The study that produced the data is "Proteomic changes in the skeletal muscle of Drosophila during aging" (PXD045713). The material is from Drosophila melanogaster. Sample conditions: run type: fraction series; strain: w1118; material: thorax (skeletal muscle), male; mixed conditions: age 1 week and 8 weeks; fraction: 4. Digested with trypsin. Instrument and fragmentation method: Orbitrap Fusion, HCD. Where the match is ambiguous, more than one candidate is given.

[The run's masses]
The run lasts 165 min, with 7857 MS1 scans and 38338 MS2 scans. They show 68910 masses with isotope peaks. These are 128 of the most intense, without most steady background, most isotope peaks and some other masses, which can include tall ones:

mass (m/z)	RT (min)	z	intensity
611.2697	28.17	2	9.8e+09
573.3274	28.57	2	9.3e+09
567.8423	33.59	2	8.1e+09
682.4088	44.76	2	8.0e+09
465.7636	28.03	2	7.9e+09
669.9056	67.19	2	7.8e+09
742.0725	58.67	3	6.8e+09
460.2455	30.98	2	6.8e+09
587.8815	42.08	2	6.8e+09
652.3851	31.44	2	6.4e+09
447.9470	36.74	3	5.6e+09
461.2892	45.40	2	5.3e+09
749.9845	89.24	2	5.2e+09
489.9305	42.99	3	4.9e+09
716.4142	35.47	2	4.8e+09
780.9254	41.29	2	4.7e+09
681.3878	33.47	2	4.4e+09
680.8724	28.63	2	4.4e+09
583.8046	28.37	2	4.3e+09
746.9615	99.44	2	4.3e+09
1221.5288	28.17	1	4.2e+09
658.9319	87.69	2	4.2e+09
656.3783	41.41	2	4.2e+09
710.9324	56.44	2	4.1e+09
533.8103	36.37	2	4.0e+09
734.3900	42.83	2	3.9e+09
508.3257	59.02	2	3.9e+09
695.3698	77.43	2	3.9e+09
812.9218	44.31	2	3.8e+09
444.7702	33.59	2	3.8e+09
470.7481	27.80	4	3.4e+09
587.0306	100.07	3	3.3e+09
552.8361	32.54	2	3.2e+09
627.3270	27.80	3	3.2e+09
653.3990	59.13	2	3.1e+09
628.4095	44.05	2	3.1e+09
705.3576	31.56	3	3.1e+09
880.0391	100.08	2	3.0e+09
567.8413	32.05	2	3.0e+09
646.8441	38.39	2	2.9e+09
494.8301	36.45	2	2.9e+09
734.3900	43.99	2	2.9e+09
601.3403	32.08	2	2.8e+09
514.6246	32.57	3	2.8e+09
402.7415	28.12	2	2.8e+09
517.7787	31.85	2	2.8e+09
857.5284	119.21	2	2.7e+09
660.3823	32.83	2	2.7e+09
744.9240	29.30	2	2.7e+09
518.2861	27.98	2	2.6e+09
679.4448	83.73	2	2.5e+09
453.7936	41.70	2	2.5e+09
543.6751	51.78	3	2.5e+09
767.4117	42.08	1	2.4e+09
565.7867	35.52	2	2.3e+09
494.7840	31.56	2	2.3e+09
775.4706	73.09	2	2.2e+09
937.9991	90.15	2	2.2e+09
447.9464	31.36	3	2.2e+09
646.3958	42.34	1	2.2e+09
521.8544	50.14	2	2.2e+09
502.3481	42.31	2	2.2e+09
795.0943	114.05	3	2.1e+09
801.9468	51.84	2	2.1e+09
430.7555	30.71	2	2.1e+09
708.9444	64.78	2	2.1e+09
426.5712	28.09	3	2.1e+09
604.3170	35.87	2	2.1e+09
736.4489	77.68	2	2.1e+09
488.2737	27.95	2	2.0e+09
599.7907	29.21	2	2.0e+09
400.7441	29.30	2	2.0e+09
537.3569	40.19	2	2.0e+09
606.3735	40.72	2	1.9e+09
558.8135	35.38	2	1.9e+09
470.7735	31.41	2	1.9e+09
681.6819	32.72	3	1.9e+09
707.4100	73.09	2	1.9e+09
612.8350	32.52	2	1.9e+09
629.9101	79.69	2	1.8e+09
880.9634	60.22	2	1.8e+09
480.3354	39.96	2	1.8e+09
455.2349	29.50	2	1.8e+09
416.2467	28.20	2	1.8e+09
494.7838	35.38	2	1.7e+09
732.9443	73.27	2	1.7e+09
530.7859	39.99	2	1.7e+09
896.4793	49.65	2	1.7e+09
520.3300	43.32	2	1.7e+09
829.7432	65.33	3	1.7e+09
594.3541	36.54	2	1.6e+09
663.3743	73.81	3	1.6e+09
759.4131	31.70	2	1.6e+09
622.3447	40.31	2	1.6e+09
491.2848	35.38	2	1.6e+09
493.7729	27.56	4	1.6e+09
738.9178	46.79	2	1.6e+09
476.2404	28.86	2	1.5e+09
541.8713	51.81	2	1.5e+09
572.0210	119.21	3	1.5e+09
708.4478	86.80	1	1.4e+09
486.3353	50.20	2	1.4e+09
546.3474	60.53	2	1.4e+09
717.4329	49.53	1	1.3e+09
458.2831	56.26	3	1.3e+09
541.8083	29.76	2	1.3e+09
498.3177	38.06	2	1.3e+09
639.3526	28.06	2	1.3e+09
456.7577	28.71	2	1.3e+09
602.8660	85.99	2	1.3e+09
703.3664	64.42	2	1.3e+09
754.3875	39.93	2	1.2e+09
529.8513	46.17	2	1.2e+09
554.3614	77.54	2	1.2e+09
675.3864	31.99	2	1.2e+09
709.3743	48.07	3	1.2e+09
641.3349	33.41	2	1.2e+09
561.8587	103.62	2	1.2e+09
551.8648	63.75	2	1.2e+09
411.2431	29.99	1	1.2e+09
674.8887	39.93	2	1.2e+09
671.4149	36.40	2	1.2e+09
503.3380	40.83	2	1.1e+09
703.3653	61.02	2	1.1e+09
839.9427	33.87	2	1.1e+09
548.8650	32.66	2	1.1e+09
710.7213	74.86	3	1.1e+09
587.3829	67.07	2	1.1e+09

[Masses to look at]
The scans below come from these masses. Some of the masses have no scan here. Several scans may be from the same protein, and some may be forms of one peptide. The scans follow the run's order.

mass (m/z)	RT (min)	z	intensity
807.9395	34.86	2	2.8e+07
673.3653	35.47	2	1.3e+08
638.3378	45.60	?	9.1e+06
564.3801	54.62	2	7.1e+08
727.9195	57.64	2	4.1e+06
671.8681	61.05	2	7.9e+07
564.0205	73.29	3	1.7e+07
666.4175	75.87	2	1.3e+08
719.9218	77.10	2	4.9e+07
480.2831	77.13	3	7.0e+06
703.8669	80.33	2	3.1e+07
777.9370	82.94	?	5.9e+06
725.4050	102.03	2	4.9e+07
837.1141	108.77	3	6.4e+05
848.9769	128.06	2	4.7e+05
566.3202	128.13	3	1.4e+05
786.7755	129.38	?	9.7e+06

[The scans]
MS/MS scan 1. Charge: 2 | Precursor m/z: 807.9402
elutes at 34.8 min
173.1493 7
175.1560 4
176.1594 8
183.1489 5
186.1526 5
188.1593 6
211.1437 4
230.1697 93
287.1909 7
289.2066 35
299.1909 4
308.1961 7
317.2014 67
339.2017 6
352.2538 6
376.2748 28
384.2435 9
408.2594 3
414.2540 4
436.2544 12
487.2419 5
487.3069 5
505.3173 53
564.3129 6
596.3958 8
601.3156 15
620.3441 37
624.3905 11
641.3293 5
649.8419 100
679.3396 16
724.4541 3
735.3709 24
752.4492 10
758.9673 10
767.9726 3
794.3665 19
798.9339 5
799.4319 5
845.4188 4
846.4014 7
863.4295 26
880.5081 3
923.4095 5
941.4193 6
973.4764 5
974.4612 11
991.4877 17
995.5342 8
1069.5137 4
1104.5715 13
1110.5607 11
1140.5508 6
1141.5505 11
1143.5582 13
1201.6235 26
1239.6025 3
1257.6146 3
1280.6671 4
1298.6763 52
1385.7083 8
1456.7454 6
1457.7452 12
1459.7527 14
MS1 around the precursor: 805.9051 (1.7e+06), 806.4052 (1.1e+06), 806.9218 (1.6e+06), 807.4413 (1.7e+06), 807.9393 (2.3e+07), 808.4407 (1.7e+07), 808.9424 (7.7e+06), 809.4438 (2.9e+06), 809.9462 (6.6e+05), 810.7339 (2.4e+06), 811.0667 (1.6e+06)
Identified fragments: y9++ = 649.8419; whole tag = 230.1697; b1 = 317.2014; y2 = 505.3173; y9 = 1298.6763; y3 = 620.3441; a1 = 289.2066; y1 = 376.2748; y8 = 1201.6235; y5 = 863.4295; y4 = 735.3709; y6 = 991.4877; internal-PPLQQD = 679.3396; y8++ = 601.3156; y7 = 1104.5715; internal-PPLQ = 436.2544; y6-NH3 = 974.4612; b8 = 1110.5607; b4 = 624.3905; b5 = 752.4492; b7 = 995.5342; a4 = 596.3958; internal-PPL = 308.1961; y5-NH3 = 846.4014; internal-PLQ = 339.2017; internal-PPLQQ = 564.3129; internal-PL-CO = 183.1489; precursor-NH3++ = 799.4319; precursor-H2O++ = 798.9339; y6-H2O = 973.4764; y6-H2O++ = 487.2419; y2-H2O = 487.3069; y9-NH3++ = 641.3293; b2 = 414.2540; y9-H2O = 1280.6671; internal-PL = 211.1437; y5-H2O = 845.4188; b6 = 880.5081; b9 = 1239.6025; a5 = 724.4541
Sequences that fit: {"[TMT6plex]-SPPLQQDDEK[TMT6plex]": "almost certain, 99%"}
Protein: GH27779p (CG15359, Q9VQ52)

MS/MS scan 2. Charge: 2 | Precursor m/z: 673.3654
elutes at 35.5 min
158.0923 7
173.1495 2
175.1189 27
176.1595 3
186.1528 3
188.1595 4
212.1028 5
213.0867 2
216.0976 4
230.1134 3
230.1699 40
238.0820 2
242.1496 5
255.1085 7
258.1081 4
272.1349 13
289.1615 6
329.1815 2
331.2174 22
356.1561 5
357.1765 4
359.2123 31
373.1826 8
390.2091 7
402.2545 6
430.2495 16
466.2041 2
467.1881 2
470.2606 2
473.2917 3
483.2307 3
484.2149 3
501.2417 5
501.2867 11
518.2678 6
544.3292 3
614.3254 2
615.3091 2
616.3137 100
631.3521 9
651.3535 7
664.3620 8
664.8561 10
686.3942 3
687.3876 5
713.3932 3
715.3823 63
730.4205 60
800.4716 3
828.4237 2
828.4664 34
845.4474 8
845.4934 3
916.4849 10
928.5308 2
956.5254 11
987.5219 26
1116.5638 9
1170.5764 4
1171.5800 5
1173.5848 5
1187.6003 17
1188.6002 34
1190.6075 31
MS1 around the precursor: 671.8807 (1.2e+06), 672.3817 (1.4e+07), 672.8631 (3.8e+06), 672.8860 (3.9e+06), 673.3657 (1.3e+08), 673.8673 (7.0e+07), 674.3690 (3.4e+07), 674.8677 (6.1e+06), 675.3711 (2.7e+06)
Identified fragments: b4 = 616.3137; b5 = 715.3823; y6 = 730.4205; whole tag = 230.1699; b6 = 828.4664; b1 = 359.2123; y1 = 175.1189; y9 = 987.5219; a1 = 331.2174; b2 = 430.2495; y2-NH3 = 272.1349; b7 = 956.5254; b3 = 501.2867; precursor-NH3++ = 664.8561; y8 = 916.4849; y5 = 631.3521; y7 = 845.4474; y3-NH3 = 373.1826; precursor-H2O++ = 664.3620; y3 = 390.2091; y1-NH3 = 158.0923; y2 = 289.1615; a2 = 402.2545; y4 = 518.2678; a5 = 687.3876; internal-LQ = 242.1496; y4-NH3 = 501.2417; internal-QT-H2O = 212.1028; internal-TN = 216.0976; internal-AAD = 258.1081; internal-AADV = 357.1765; a3 = 473.2917; y6-NH3 = 713.3932; a6 = 800.4716; internal-QT = 230.1134; y5-NH3 = 614.3254; y7-NH3 = 828.4237; a7 = 928.5308
Sequences that fit: {"[TMT6plex]-EAADVLQTNR": "almost certain, 99%"}
Protein: Nedd8-conjugating enzyme UbcE2M (UbcE2M, Q9VSF3)

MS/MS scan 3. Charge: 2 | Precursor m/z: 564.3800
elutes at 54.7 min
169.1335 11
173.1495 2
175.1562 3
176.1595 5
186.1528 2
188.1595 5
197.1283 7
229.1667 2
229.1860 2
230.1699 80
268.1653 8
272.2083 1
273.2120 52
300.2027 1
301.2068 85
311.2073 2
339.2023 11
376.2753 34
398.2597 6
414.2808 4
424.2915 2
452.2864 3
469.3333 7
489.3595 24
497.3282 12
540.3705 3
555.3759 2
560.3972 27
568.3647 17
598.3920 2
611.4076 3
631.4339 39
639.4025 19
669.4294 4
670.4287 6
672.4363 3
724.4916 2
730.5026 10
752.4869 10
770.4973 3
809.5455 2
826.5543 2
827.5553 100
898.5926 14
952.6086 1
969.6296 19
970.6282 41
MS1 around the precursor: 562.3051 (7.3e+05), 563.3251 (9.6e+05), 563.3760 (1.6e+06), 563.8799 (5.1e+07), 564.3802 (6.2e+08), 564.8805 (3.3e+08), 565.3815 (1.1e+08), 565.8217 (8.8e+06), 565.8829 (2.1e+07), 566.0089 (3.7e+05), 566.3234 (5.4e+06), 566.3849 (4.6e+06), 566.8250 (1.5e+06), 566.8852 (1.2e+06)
Identified fragments: y6 = 827.5553; b1 = 301.2068; whole tag = 230.1699; a1 = 273.2120; y4 = 631.4339; y1 = 376.2753; y3 = 560.3972; y2 = 489.3595; b5 = 639.4025; b4 = 568.3647; b3 = 497.3282; internal-PV-CO = 169.1335; internal-PVAA = 339.2023; b6 = 752.4869; y5 = 730.5026; internal-PVA = 268.1653; internal-PV = 197.1283; a3 = 469.3333; b2 = 398.2597; y6++ = 414.2808; a4 = 540.3705; internal-PVAAL = 452.2864; a5 = 611.4076; a6 = 724.4916; precursor-H2O++ = 555.3759
Sequences that fit: {"[TMT6plex]-APVAALK[TMT6plex]": "about even, 45%", "[TMT6plex]-APAVALK[TMT6plex]": "less likely, 30%"}

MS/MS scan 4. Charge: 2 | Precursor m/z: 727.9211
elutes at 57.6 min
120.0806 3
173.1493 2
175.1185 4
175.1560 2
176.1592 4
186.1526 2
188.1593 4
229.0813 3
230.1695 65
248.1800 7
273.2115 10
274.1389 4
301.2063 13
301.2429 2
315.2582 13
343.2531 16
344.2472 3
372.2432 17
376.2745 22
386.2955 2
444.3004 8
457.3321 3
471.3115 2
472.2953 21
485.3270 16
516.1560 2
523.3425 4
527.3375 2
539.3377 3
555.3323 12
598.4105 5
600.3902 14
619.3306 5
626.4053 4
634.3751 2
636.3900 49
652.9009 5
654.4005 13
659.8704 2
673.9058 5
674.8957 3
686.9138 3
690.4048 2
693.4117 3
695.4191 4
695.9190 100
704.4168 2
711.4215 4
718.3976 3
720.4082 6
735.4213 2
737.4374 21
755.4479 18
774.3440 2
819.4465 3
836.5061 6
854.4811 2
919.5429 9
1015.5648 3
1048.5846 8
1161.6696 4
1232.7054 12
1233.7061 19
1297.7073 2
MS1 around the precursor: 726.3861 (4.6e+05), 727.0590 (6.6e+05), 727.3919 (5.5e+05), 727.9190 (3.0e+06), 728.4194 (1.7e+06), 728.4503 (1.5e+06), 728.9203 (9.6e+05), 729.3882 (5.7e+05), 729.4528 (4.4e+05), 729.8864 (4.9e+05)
Identified fragments: precursor-CH4SO++ = 695.9190; whole tag = 230.1695; y3 = 636.3900; y1 = 376.2745; y4 = 737.4374; b2 = 472.2953; b5-CH4SO = 755.4479; b1 = 343.2531; b4-CH4SO = 654.4005; a1 = 315.2582; b3-CH4SO = 555.3323; y6-CH4SO = 919.5429; y7-CH4SO = 1048.5846; a2 = 444.3004; y5 = 836.5061; y4-NH3 = 720.4082; b3 = 619.3306; b5 = 819.4465; y2 = 539.3377; b4 = 718.3976; b7-CH4SO = 1015.5648; a4 = 690.4048
Sequences that fit: {"[TMT6plex]-LEM[Oxidation]VTPYK[TMT6plex]": "almost certain, 99%"}
Protein: Ubiquinone biosynthesis protein COQ9, mitochondrial (Coq9, Q8MKN0)

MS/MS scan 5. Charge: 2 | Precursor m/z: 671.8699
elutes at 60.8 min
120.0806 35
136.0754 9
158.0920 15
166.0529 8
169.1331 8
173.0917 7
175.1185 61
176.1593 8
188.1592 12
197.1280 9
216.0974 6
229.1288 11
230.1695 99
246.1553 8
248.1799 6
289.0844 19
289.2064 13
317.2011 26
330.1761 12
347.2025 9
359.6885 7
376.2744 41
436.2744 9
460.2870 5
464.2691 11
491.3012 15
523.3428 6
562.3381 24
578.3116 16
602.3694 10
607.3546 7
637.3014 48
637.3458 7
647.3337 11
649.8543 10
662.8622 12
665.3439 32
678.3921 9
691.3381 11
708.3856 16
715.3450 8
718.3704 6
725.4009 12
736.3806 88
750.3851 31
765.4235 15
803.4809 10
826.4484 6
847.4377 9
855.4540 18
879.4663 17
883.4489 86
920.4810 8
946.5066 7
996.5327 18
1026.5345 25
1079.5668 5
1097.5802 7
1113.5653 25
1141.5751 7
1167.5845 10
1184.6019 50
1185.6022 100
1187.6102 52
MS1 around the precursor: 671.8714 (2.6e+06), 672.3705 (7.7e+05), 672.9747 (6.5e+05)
Identified fragments: whole tag = 230.1695; b5 = 736.3806; b6 = 883.4489; y1 = 175.1185; F immonium = 120.0806; b4 = 665.3439; b1 = 317.2011; y9 = 1026.5345; a6 = 855.4540; b7 = 996.5327; y8 = 879.4663; b3 = 578.3116; a5 = 708.3856; y1-NH3 = 158.0920; y7 = 765.4235; a1 = 289.2064; y3-NH3 = 330.1761; precursor-H2O++ = 662.8622; b2 = 464.2691; b4-H2O = 647.3337; y2-NH3 = 229.1288; y3 = 347.2025; y6 = 678.3921; a2 = 436.2744; y2 = 246.1553; a4 = 637.3458; internal-TA = 173.0917; b8 = 1097.5802; y5 = 607.3546; b5-H2O = 718.3704; b8-H2O = 1079.5668; y4 = 460.2870
Sequences that fit: {"[TMT6plex]-SFNSAFITAR": "almost certain, 99%"}
Protein: Ubiquinone biosynthesis protein COQ9, mitochondrial (Coq9, Q8MKN0)

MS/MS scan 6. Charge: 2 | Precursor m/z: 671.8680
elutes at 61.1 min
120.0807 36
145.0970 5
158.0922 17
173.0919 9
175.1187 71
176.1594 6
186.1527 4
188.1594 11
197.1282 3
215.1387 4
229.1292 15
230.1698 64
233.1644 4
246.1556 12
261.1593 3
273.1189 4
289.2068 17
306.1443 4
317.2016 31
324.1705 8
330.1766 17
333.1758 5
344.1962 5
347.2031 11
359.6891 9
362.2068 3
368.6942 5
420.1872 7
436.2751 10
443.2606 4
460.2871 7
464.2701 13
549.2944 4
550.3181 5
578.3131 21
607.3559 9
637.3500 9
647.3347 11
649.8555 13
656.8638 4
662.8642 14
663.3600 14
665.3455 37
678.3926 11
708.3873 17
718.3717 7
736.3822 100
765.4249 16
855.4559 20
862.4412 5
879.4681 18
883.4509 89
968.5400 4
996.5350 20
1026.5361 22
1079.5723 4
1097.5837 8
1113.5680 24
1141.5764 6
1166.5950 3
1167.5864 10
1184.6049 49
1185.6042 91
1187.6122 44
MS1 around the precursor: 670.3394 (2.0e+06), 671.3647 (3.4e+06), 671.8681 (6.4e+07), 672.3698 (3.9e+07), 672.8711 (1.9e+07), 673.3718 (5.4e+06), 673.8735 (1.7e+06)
Same precursor as scan 5 and at about the same time. Shared peaks include scan 5's y2, y3, y4, y5, y6, y7, y8 and y9.
Identified fragments: b5 = 736.3822; b6 = 883.4509; y1 = 175.1187; whole tag = 230.1698; b4 = 665.3455; F immonium = 120.0807; b1 = 317.2016; y9 = 1026.5361; b3 = 578.3131; b7 = 996.5350; a6 = 855.4559; y8 = 879.4681; a5 = 708.3873; a1 = 289.2068; y3-NH3 = 330.1766; y1-NH3 = 158.0922; y7 = 765.4249; y2-NH3 = 229.1292; precursor-NH3++ = 663.3600; precursor-H2O++ = 662.8642; b2 = 464.2701; y2 = 246.1556; y3 = 347.2031; y6 = 678.3926; b4-H2O = 647.3347; a2 = 436.2751; a4 = 637.3500; internal-TA = 173.0919; y5 = 607.3559; b8 = 1097.5837; y4 = 460.2871; b5-H2O = 718.3717; internal-FNSA = 420.1872; internal-TA-CO = 145.0970; y8-NH3 = 862.4412; a3 = 550.3181; internal-FIT-H2O = 344.1962; b8-H2O = 1079.5723; internal-FI-CO = 233.1644; y4-NH3 = 443.2606; a7 = 968.5400; internal-SAF = 306.1443; internal-NSA = 273.1189; internal-IT = 215.1387; internal-IT-H2O = 197.1282; internal-FIT = 362.2068; internal-FI = 261.1593
Sequences that fit: {"[TMT6plex]-SFNSAFITAR": "almost certain, 99%"}
Protein: Ubiquinone biosynthesis protein COQ9, mitochondrial (Coq9, Q8MKN0)

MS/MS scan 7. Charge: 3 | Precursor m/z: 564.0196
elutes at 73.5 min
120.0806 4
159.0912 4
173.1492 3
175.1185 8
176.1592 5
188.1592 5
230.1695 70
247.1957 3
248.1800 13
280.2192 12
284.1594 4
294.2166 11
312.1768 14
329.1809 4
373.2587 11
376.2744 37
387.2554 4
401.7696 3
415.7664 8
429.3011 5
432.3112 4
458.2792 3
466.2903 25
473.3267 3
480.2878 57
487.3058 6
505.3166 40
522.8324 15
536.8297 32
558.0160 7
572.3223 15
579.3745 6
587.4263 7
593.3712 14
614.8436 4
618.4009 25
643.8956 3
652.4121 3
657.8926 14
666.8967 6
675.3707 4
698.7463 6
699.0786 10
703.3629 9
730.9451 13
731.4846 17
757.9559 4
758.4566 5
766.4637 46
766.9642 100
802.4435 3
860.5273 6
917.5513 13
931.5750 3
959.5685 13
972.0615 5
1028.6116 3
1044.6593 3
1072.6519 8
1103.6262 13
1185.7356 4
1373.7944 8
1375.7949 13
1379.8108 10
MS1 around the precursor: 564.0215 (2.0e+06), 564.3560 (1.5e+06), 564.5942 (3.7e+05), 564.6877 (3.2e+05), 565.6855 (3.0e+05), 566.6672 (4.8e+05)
Identified fragments: whole tag = 230.1695; b4++ = 480.2878; y2 = 505.3166; y1 = 376.2744; b5++ = 536.8297; y3 = 618.4009; y4 = 731.4846; b7++ = 657.8926; b6++ = 593.3712; y6 = 917.5513; y7 = 1103.6262; b4 = 959.5685; b1++ = 294.2166; b5 = 1072.6519; b3++ = 415.7664; precursor-H2O+++ = 558.0160; b1 = 587.4263; y2-H2O = 487.3058; y5 = 860.5273; b6 = 1185.7356; b2++ = 387.2554; W immonium = 159.0912; a4 = 931.5750; a5 = 1044.6593
Sequences that fit: {"[TMT6plex]-K[TMT6plex]WGELIEK[TMT6plex]": "almost certain, 99%"}
Protein: Syndapin, isoform C (Synd, A0A0B4KH28)

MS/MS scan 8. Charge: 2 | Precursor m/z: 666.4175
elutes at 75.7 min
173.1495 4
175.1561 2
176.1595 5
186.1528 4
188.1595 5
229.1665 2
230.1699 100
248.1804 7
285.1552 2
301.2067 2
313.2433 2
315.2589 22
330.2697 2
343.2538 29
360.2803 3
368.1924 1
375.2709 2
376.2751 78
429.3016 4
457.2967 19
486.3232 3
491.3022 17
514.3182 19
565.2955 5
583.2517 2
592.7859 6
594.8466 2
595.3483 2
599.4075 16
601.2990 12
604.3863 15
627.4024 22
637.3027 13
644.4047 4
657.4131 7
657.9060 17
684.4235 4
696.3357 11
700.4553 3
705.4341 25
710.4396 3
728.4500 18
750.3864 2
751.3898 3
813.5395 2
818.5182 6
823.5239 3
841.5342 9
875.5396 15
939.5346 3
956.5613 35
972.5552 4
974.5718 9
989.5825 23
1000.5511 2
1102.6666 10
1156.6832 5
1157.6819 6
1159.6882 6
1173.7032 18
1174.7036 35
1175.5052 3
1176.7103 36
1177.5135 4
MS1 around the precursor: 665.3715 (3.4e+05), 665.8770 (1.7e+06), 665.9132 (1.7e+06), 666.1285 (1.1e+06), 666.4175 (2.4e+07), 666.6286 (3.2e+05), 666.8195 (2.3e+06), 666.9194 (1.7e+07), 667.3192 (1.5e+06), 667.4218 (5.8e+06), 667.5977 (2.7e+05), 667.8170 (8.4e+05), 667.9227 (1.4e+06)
Identified fragments: whole tag = 230.1699; y1 = 376.2751; b7 = 956.5613; b1 = 343.2538; y4 = 705.4341; y7 = 989.5825; b4 = 627.4024; a1 = 315.2589; b3 = 514.3182; b2 = 457.2967; b5 = 728.4500; y2 = 491.3022; precursor-NH3++ = 657.9060; a4 = 599.4075; y3 = 604.3863; y6 = 875.5396; b6 = 841.5342; precursor-H2O++ = 657.4131; y5 = 818.5182; a2 = 429.3016; y7-NH3 = 972.5552; a3 = 486.3232; b6-H2O = 823.5239; b7-NH3 = 939.5346; b5-H2O = 710.4396; a5 = 700.4553; a6 = 813.5395; internal-NGL = 285.1552
Sequences that fit: {"[TMT6plex]-LNGLTLDK[TMT6plex]": "almost certain, 99%"}
Protein: LD37516p (Dmel\CG11771, Q9VC06)

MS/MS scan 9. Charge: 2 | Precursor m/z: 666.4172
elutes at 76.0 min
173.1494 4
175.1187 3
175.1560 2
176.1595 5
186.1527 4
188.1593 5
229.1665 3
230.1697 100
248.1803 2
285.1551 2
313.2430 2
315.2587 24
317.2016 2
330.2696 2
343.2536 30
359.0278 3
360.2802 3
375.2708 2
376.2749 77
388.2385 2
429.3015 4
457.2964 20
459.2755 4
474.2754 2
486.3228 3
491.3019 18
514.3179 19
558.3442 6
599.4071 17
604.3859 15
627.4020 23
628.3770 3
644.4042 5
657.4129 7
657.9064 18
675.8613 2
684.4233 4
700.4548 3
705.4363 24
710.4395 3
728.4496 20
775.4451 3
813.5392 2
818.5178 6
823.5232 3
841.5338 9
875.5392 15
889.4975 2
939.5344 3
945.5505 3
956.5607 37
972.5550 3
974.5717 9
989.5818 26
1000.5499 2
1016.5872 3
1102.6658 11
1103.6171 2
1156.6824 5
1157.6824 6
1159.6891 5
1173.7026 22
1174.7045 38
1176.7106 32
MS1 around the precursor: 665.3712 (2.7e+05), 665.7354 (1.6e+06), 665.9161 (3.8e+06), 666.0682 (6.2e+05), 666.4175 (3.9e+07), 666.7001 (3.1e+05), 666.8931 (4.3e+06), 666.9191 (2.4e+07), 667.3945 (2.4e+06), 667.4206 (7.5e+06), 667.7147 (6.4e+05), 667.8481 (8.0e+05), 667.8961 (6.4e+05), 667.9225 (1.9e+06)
The same precursor as scan 8 and at about the same time. Recurring here: scan 8's b7, y1, y2, y3, y4, y5, y6 and y7.
Identified fragments: whole tag = 230.1697; y1 = 376.2749; b7 = 956.5607; b1 = 343.2536; y7 = 989.5818; y4 = 705.4363; a1 = 315.2587; b4 = 627.4020; b2 = 457.2964; b5 = 728.4496; b3 = 514.3179; y2 = 491.3019; precursor-NH3++ = 657.9064; a4 = 599.4071; y3 = 604.3859; y6 = 875.5392; b6 = 841.5338; precursor-H2O++ = 657.4129; y5 = 818.5178; a2 = 429.3015; y7-NH3 = 972.5550; a5 = 700.4548; b6-H2O = 823.5232; b7-NH3 = 939.5344; b5-H2O = 710.4395; a3 = 486.3228; internal-NGL = 285.1551; a6 = 813.5392; y2-NH3 = 474.2754
Sequences that fit: {"[TMT6plex]-LNGLTLDK[TMT6plex]": "almost certain, 99%"}
Protein: LD37516p (Dmel\CG11771, Q9VC06)

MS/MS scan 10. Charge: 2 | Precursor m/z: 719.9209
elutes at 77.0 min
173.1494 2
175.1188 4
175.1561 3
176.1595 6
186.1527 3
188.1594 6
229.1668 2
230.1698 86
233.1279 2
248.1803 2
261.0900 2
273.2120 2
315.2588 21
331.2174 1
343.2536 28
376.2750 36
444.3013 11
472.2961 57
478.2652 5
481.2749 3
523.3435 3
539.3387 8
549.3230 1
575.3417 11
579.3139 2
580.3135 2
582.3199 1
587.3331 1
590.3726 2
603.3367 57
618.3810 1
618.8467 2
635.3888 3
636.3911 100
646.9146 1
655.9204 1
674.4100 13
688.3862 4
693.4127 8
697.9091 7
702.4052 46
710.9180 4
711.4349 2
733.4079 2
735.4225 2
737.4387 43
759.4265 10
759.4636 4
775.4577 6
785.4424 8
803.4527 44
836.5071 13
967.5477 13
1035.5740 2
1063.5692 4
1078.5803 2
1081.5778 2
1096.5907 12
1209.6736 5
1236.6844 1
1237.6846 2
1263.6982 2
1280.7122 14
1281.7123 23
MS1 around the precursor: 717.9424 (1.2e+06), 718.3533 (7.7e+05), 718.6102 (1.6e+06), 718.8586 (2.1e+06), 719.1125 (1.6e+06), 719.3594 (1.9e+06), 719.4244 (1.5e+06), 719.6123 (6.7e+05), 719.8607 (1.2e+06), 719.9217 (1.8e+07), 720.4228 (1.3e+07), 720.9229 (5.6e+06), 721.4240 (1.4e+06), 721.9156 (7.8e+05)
Against scan 4, this peptide measures about 16.00 Da lighter. The peaks in common include that scan's b1, b2, y1, y2, y3, y4 and y5. Moved by the same mass: that scan's b3 to 603.3367, b4 to 702.4052, b5 to 803.4527.
Identified fragments: y3 = 636.3911; whole tag = 230.1698; b3 = 603.3367; b2 = 472.2961; b4 = 702.4052; b5 = 803.4527; y4 = 737.4387; y1 = 376.2750; b1 = 343.2536; a1 = 315.2588; y5 = 836.5071; a4 = 674.4100; y6 = 967.5477; y7 = 1096.5907; a2 = 444.3013; a3 = 575.3417; y2 = 539.3387; b5-H2O = 785.4424; a5 = 775.4577; precursor-H2O++ = 710.9180; b7 = 1063.5692; y7-H2O = 1078.5803; a7 = 1035.5740; internal-EM = 261.0900; y3-H2O = 618.3810
Sequences that fit: {"[TMT6plex]-LEMVTPYK[TMT6plex]": "almost certain, 99%"}
Protein: Ubiquinone biosynthesis protein COQ9, mitochondrial (Coq9, Q8MKN0)

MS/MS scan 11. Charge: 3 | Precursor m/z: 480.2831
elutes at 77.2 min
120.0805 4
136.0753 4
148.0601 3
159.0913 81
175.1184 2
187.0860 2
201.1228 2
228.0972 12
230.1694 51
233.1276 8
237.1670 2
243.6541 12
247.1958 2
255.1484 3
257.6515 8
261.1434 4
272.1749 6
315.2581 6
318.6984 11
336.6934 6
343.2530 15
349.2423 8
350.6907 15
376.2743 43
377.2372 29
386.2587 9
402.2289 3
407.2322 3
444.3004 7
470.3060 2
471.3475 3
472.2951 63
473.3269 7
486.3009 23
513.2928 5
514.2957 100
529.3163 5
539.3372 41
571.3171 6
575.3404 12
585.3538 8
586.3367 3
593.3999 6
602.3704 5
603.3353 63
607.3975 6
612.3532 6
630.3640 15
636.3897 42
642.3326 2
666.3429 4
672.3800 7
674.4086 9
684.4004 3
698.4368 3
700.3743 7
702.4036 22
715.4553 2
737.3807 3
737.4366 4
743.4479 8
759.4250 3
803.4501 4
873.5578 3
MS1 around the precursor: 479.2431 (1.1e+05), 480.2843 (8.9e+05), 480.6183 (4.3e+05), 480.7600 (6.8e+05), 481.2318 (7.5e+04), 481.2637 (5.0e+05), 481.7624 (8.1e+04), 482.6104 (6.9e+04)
Same neutral mass as scan 10, in a different charge state and at about the same time. Shared peaks include that scan's b2, b3, b4, b5, y1, y2, y3 and y4.
Identified fragments: b3 = 603.3353; b2 = 472.2951; whole tag = 230.1694; y1 = 376.2743; y3 = 636.3897; y2 = 539.3372; b4 = 702.4036; b1 = 343.2530; a3 = 575.3404; y3++ = 318.6984; a4 = 674.4086; a2 = 444.3004; a1 = 315.2581; Y immonium = 136.0753; b5 = 803.4501; y4 = 737.4366
Sequences that fit: {"[TMT6plex]-LEMVTPYK[TMT6plex]": "almost certain, 99%"}
Protein: Ubiquinone biosynthesis protein COQ9, mitochondrial (Coq9, Q8MKN0)

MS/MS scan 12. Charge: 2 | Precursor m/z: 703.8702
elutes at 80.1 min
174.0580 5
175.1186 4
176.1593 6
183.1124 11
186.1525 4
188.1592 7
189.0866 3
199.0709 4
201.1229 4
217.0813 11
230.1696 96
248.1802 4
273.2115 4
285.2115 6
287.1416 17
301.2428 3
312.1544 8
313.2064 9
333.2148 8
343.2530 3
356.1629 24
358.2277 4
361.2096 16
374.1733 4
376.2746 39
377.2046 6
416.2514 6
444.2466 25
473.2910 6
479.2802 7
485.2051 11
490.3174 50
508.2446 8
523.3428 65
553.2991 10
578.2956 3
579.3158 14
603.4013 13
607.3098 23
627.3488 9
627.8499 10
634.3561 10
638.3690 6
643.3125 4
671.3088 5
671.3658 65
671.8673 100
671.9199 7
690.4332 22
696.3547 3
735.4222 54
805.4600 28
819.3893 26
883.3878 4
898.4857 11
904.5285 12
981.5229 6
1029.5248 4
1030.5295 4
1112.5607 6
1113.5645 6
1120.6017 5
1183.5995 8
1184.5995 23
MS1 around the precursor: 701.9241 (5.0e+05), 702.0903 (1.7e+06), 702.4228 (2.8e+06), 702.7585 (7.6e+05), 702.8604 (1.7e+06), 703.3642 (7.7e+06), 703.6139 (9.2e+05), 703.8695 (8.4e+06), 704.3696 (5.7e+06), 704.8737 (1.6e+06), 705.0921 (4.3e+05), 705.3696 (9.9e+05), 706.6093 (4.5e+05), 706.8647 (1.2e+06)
Identified fragments: whole tag = 230.1696; y2 = 490.3174; y1 = 376.2746; y5 = 805.4600; b3-H2O = 356.1629; y4 = 690.4332; b2 = 287.1416; y3 = 603.4013; y6 = 904.5285; b4-H2O = 485.2051; y2-NH3 = 473.2910; y8 = 1120.6017; b1 = 174.0580; b3 = 374.1733
Sequences that fit: {"[Acetyl]-MISEVDSINK[TMT6plex]": "almost certain, 99%"}
Protein: Kinesin-like protein (Klp31E, Q9NGN7)
Probably co-isolated: [TMT6plex]-M[Oxidation]MYPDFK[TMT6plex]/2 at m/z 703.36, with b2 = 508.2446; y2 = 523.3428; y3 = 638.3690; b3 = 671.3088; y4 = 735.4222; b5 = 883.3878; y5 = 898.4857; y6 = 1029.5248

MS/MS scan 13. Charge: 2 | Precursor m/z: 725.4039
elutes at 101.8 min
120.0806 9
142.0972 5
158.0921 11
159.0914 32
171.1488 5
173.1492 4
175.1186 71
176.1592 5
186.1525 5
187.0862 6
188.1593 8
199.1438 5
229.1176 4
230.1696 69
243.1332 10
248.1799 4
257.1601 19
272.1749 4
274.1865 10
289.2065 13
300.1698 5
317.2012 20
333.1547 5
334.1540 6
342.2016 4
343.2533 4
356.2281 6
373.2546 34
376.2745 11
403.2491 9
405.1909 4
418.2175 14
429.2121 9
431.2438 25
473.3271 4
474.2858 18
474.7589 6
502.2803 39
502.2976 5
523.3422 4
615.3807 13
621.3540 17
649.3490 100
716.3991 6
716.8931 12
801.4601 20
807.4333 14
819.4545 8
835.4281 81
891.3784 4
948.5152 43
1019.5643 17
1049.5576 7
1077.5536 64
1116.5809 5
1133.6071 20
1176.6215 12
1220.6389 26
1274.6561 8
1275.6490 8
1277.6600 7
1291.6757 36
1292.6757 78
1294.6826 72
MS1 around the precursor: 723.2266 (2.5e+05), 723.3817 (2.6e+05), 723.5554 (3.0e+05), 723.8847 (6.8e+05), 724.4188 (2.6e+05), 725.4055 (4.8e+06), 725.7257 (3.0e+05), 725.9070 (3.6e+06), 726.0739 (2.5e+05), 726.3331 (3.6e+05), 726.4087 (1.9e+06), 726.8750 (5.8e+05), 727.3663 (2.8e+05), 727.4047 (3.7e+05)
Identified fragments: b4 = 649.3490; b5 = 835.4281; y1 = 175.1186; whole tag = 230.1696; b7 = 1077.5536; b6 = 948.5152; b3 = 502.2803; y3 = 373.2546; W immonium = 159.0914; b2 = 431.2438; y9 = 1133.6071; b1 = 317.2012; y6 = 801.4601; y2-NH3 = 257.1601; a3 = 474.2858; a4 = 621.3540; y8 = 1019.5643; a5 = 807.4333; y5 = 615.3807; a1 = 289.2065; precursor-NH3++ = 716.8931; b8 = 1176.6215; y1-NH3 = 158.0921; internal-LE = 243.1332; y2 = 274.1865; F immonium = 120.0806; internal-WLE = 429.2121; a2 = 403.2491; a7 = 1049.5576; precursor-H2O++ = 716.3991; y3-NH3 = 356.2281; internal-FW = 334.1540; internal-WL = 300.1698; internal-VV = 199.1438; y4 = 502.2976; y9-NH3 = 1116.5809; internal-NAF = 333.1547; internal-VV-CO = 171.1488; internal-WL-CO = 272.1749; internal-LEV = 342.2016; internal-EV = 229.1176; internal-AFW = 405.1909
Sequences that fit: {"[TMT6plex]-SNAFWLEVVR": "almost certain, 99%"}
Protein: LD37516p (Dmel\CG11771, Q9VC06)

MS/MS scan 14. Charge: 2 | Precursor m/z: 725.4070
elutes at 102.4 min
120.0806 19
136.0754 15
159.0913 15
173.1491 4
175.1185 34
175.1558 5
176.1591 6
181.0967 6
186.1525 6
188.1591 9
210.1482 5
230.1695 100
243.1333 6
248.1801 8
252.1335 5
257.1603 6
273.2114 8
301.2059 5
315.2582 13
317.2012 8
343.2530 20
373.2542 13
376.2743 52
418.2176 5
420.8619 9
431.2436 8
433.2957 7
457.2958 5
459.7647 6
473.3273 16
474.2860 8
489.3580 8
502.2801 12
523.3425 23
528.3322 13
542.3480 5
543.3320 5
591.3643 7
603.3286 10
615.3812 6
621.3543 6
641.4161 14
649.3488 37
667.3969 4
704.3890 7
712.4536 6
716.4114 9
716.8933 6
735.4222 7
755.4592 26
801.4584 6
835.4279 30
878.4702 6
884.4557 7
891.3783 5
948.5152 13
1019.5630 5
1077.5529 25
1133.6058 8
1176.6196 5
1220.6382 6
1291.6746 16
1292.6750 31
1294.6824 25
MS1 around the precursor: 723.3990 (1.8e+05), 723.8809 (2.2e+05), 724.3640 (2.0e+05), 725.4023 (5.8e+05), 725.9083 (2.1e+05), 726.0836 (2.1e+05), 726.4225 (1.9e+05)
The same precursor as scan 13. Recurring here: that scan's b7, b8, y1, y3, y5, y6, y8 and y9.
Identified fragments: whole tag = 230.1695; b4 = 649.3488; y1 = 175.1185; b5 = 835.4279; b7 = 1077.5529; F immonium = 120.0806; W immonium = 159.0913; b6 = 948.5152; y3 = 373.2542; b3 = 502.2801; b1 = 317.2012; y9 = 1133.6058; b2 = 431.2436; a3 = 474.2860; y6 = 801.4584; a4 = 621.3543; precursor-NH3++ = 716.8933; y2-NH3 = 257.1603; y5 = 615.3812; y8 = 1019.5630; b8 = 1176.6196
Sequences that fit: {"[TMT6plex]-SNAFWLEVVR": "almost certain, 99%"}
Protein: LD37516p (Dmel\CG11771, Q9VC06)

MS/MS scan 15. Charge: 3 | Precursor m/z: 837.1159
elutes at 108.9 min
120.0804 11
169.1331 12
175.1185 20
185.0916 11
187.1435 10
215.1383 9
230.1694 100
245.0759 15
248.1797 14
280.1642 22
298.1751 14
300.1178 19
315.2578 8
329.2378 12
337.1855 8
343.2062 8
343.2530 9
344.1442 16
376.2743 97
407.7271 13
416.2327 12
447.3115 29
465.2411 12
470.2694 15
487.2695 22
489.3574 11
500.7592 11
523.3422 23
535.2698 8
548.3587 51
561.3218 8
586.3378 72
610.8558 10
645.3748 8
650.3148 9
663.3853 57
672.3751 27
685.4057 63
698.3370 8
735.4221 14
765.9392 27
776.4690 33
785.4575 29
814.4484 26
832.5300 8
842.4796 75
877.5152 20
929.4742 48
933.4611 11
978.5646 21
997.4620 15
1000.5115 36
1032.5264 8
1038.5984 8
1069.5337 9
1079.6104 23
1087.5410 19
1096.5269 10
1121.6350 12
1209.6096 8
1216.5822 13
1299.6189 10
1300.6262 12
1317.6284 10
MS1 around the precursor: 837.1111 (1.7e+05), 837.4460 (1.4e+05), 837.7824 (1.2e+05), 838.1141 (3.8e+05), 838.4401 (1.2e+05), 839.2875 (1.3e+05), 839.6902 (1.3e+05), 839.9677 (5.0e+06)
Identified fragments: whole tag = 230.1694; y1 = 376.2743; b4 = 586.3378; b5 = 685.4057; y4 = 663.3853; y3 = 548.3587; b7 = 929.4742; b8 = 1000.5115; y5 = 776.4690; y2 = 447.3115; b6 = 814.4484; y8 = 1079.6104; b3 = 487.2695; y7 = 978.5646; y6 = 877.5152; b9 = 1087.5410; internal-VED = 344.1442; internal-ED = 245.0759; b10 = 1216.5822; b11-H2O M+1 = 1300.6262; b2 = 416.2327; b11-H2O = 1299.6189; b11 = 1317.6284; internal-TL-CO = 187.1435; b9-H2O = 1069.5337; internal-TL = 215.1383; y4-H2O = 645.3748
Sequences that fit: {"[TMT6plex]-GEAVVEDASETLTTTLDTAK[TMT6plex]": "almost certain, 99%"}
Protein: Uncharacterized protein (Dmel\CG14837, Q8IQ88)

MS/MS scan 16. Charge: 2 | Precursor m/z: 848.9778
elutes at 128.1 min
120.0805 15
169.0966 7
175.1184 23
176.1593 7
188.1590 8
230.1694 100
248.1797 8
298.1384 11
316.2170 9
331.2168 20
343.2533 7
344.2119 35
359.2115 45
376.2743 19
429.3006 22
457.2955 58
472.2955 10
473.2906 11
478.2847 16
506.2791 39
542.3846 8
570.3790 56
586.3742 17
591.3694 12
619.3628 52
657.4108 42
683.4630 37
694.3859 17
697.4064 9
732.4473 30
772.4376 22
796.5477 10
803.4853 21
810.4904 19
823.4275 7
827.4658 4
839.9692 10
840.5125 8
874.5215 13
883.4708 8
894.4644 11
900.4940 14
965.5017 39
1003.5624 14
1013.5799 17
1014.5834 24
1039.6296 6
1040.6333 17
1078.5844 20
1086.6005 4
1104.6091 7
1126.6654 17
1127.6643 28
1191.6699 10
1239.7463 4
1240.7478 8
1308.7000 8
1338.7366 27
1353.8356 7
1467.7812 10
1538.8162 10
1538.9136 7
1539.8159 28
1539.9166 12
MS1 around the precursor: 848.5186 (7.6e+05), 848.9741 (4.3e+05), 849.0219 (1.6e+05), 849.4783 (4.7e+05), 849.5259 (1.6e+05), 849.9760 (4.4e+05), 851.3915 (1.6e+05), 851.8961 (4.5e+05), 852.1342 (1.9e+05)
Identified fragments: whole tag = 230.1694; b3 = 619.3628; b1 = 359.2115; b2 = 506.2791; y9 = 965.5017; b4 = 732.4473; y12 = 1338.7366; y1 = 175.1184; b5 = 803.4853; y10 = 1078.5844; a1 = 331.2168; y6 = 694.3859; a2 = 478.2847; F immonium = 120.0805; b7 = 1003.5624; b6 = 874.5215; a3 = 591.3694; y8 = 894.4644; y11 = 1191.6699; precursor-H2O++ = 839.9692; b10 = 1308.7000; y7 = 823.4275; b8 = 1104.6091; b8-H2O = 1086.6005
Sequences that fit: {"[TMT6plex]-EFLIAAETFGLTR": "almost certain, 99%"}
Protein: Adenosine deaminase-like protein (Ada, Q9VHH7)

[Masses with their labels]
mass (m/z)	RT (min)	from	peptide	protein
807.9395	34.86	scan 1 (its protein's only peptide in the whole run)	[TMT6plex]-SPPLQQDDEK[TMT6plex]	GH27779p (Q9VQ52) (rests on one peptide)
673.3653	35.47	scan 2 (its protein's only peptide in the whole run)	[TMT6plex]-EAADVLQTNR	UbcE2M (rests on one peptide)
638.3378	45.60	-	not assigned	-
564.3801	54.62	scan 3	[TMT6plex]-APVAALK[TMT6plex] (only a guess)	-
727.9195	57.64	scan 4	[TMT6plex]-LEM[Oxidation]VTPYK[TMT6plex]	Coq9
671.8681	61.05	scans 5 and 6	[TMT6plex]-SFNSAFITAR	Coq9
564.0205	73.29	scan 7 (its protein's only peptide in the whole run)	[TMT6plex]-K[TMT6plex]WGELIEK[TMT6plex]	Synd (rests on one peptide)
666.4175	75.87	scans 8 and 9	[TMT6plex]-LNGLTLDK[TMT6plex]	LD37516p (Q9VC06)
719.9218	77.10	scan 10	[TMT6plex]-LEMVTPYK[TMT6plex]	Coq9
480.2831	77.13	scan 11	[TMT6plex]-LEMVTPYK[TMT6plex]	Coq9
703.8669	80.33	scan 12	[Acetyl]-MISEVDSINK[TMT6plex]	Klp31E
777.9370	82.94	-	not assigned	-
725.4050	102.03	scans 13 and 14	[TMT6plex]-SNAFWLEVVR	LD37516p (Q9VC06)
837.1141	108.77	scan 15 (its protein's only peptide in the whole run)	[TMT6plex]-GEAVVEDASETLTTTLDTAK[TMT6plex]	Uncharacterized protein (Q8IQ88) (rests on one peptide)
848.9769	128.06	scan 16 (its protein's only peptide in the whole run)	[TMT6plex]-EFLIAAETFGLTR	Ada (rests on one peptide)
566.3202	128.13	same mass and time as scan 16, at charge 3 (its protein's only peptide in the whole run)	[TMT6plex]-EFLIAAETFGLTR	Ada (rests on one peptide)
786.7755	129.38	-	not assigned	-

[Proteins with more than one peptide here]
- Scans 4, 5, 6, 10 and 11: 2 peptides of Ubiquinone biosynthesis protein COQ9, mitochondrial (Coq9, Q8MKN0). These scans cover residues 197-204 and 307-316 of its 326 residues.
- Scans 8, 9, 13 and 14: 2 peptides of LD37516p (Dmel\CG11771, Q9VC06). These scans cover residues 181-188 and 609-618 of its 730 residues.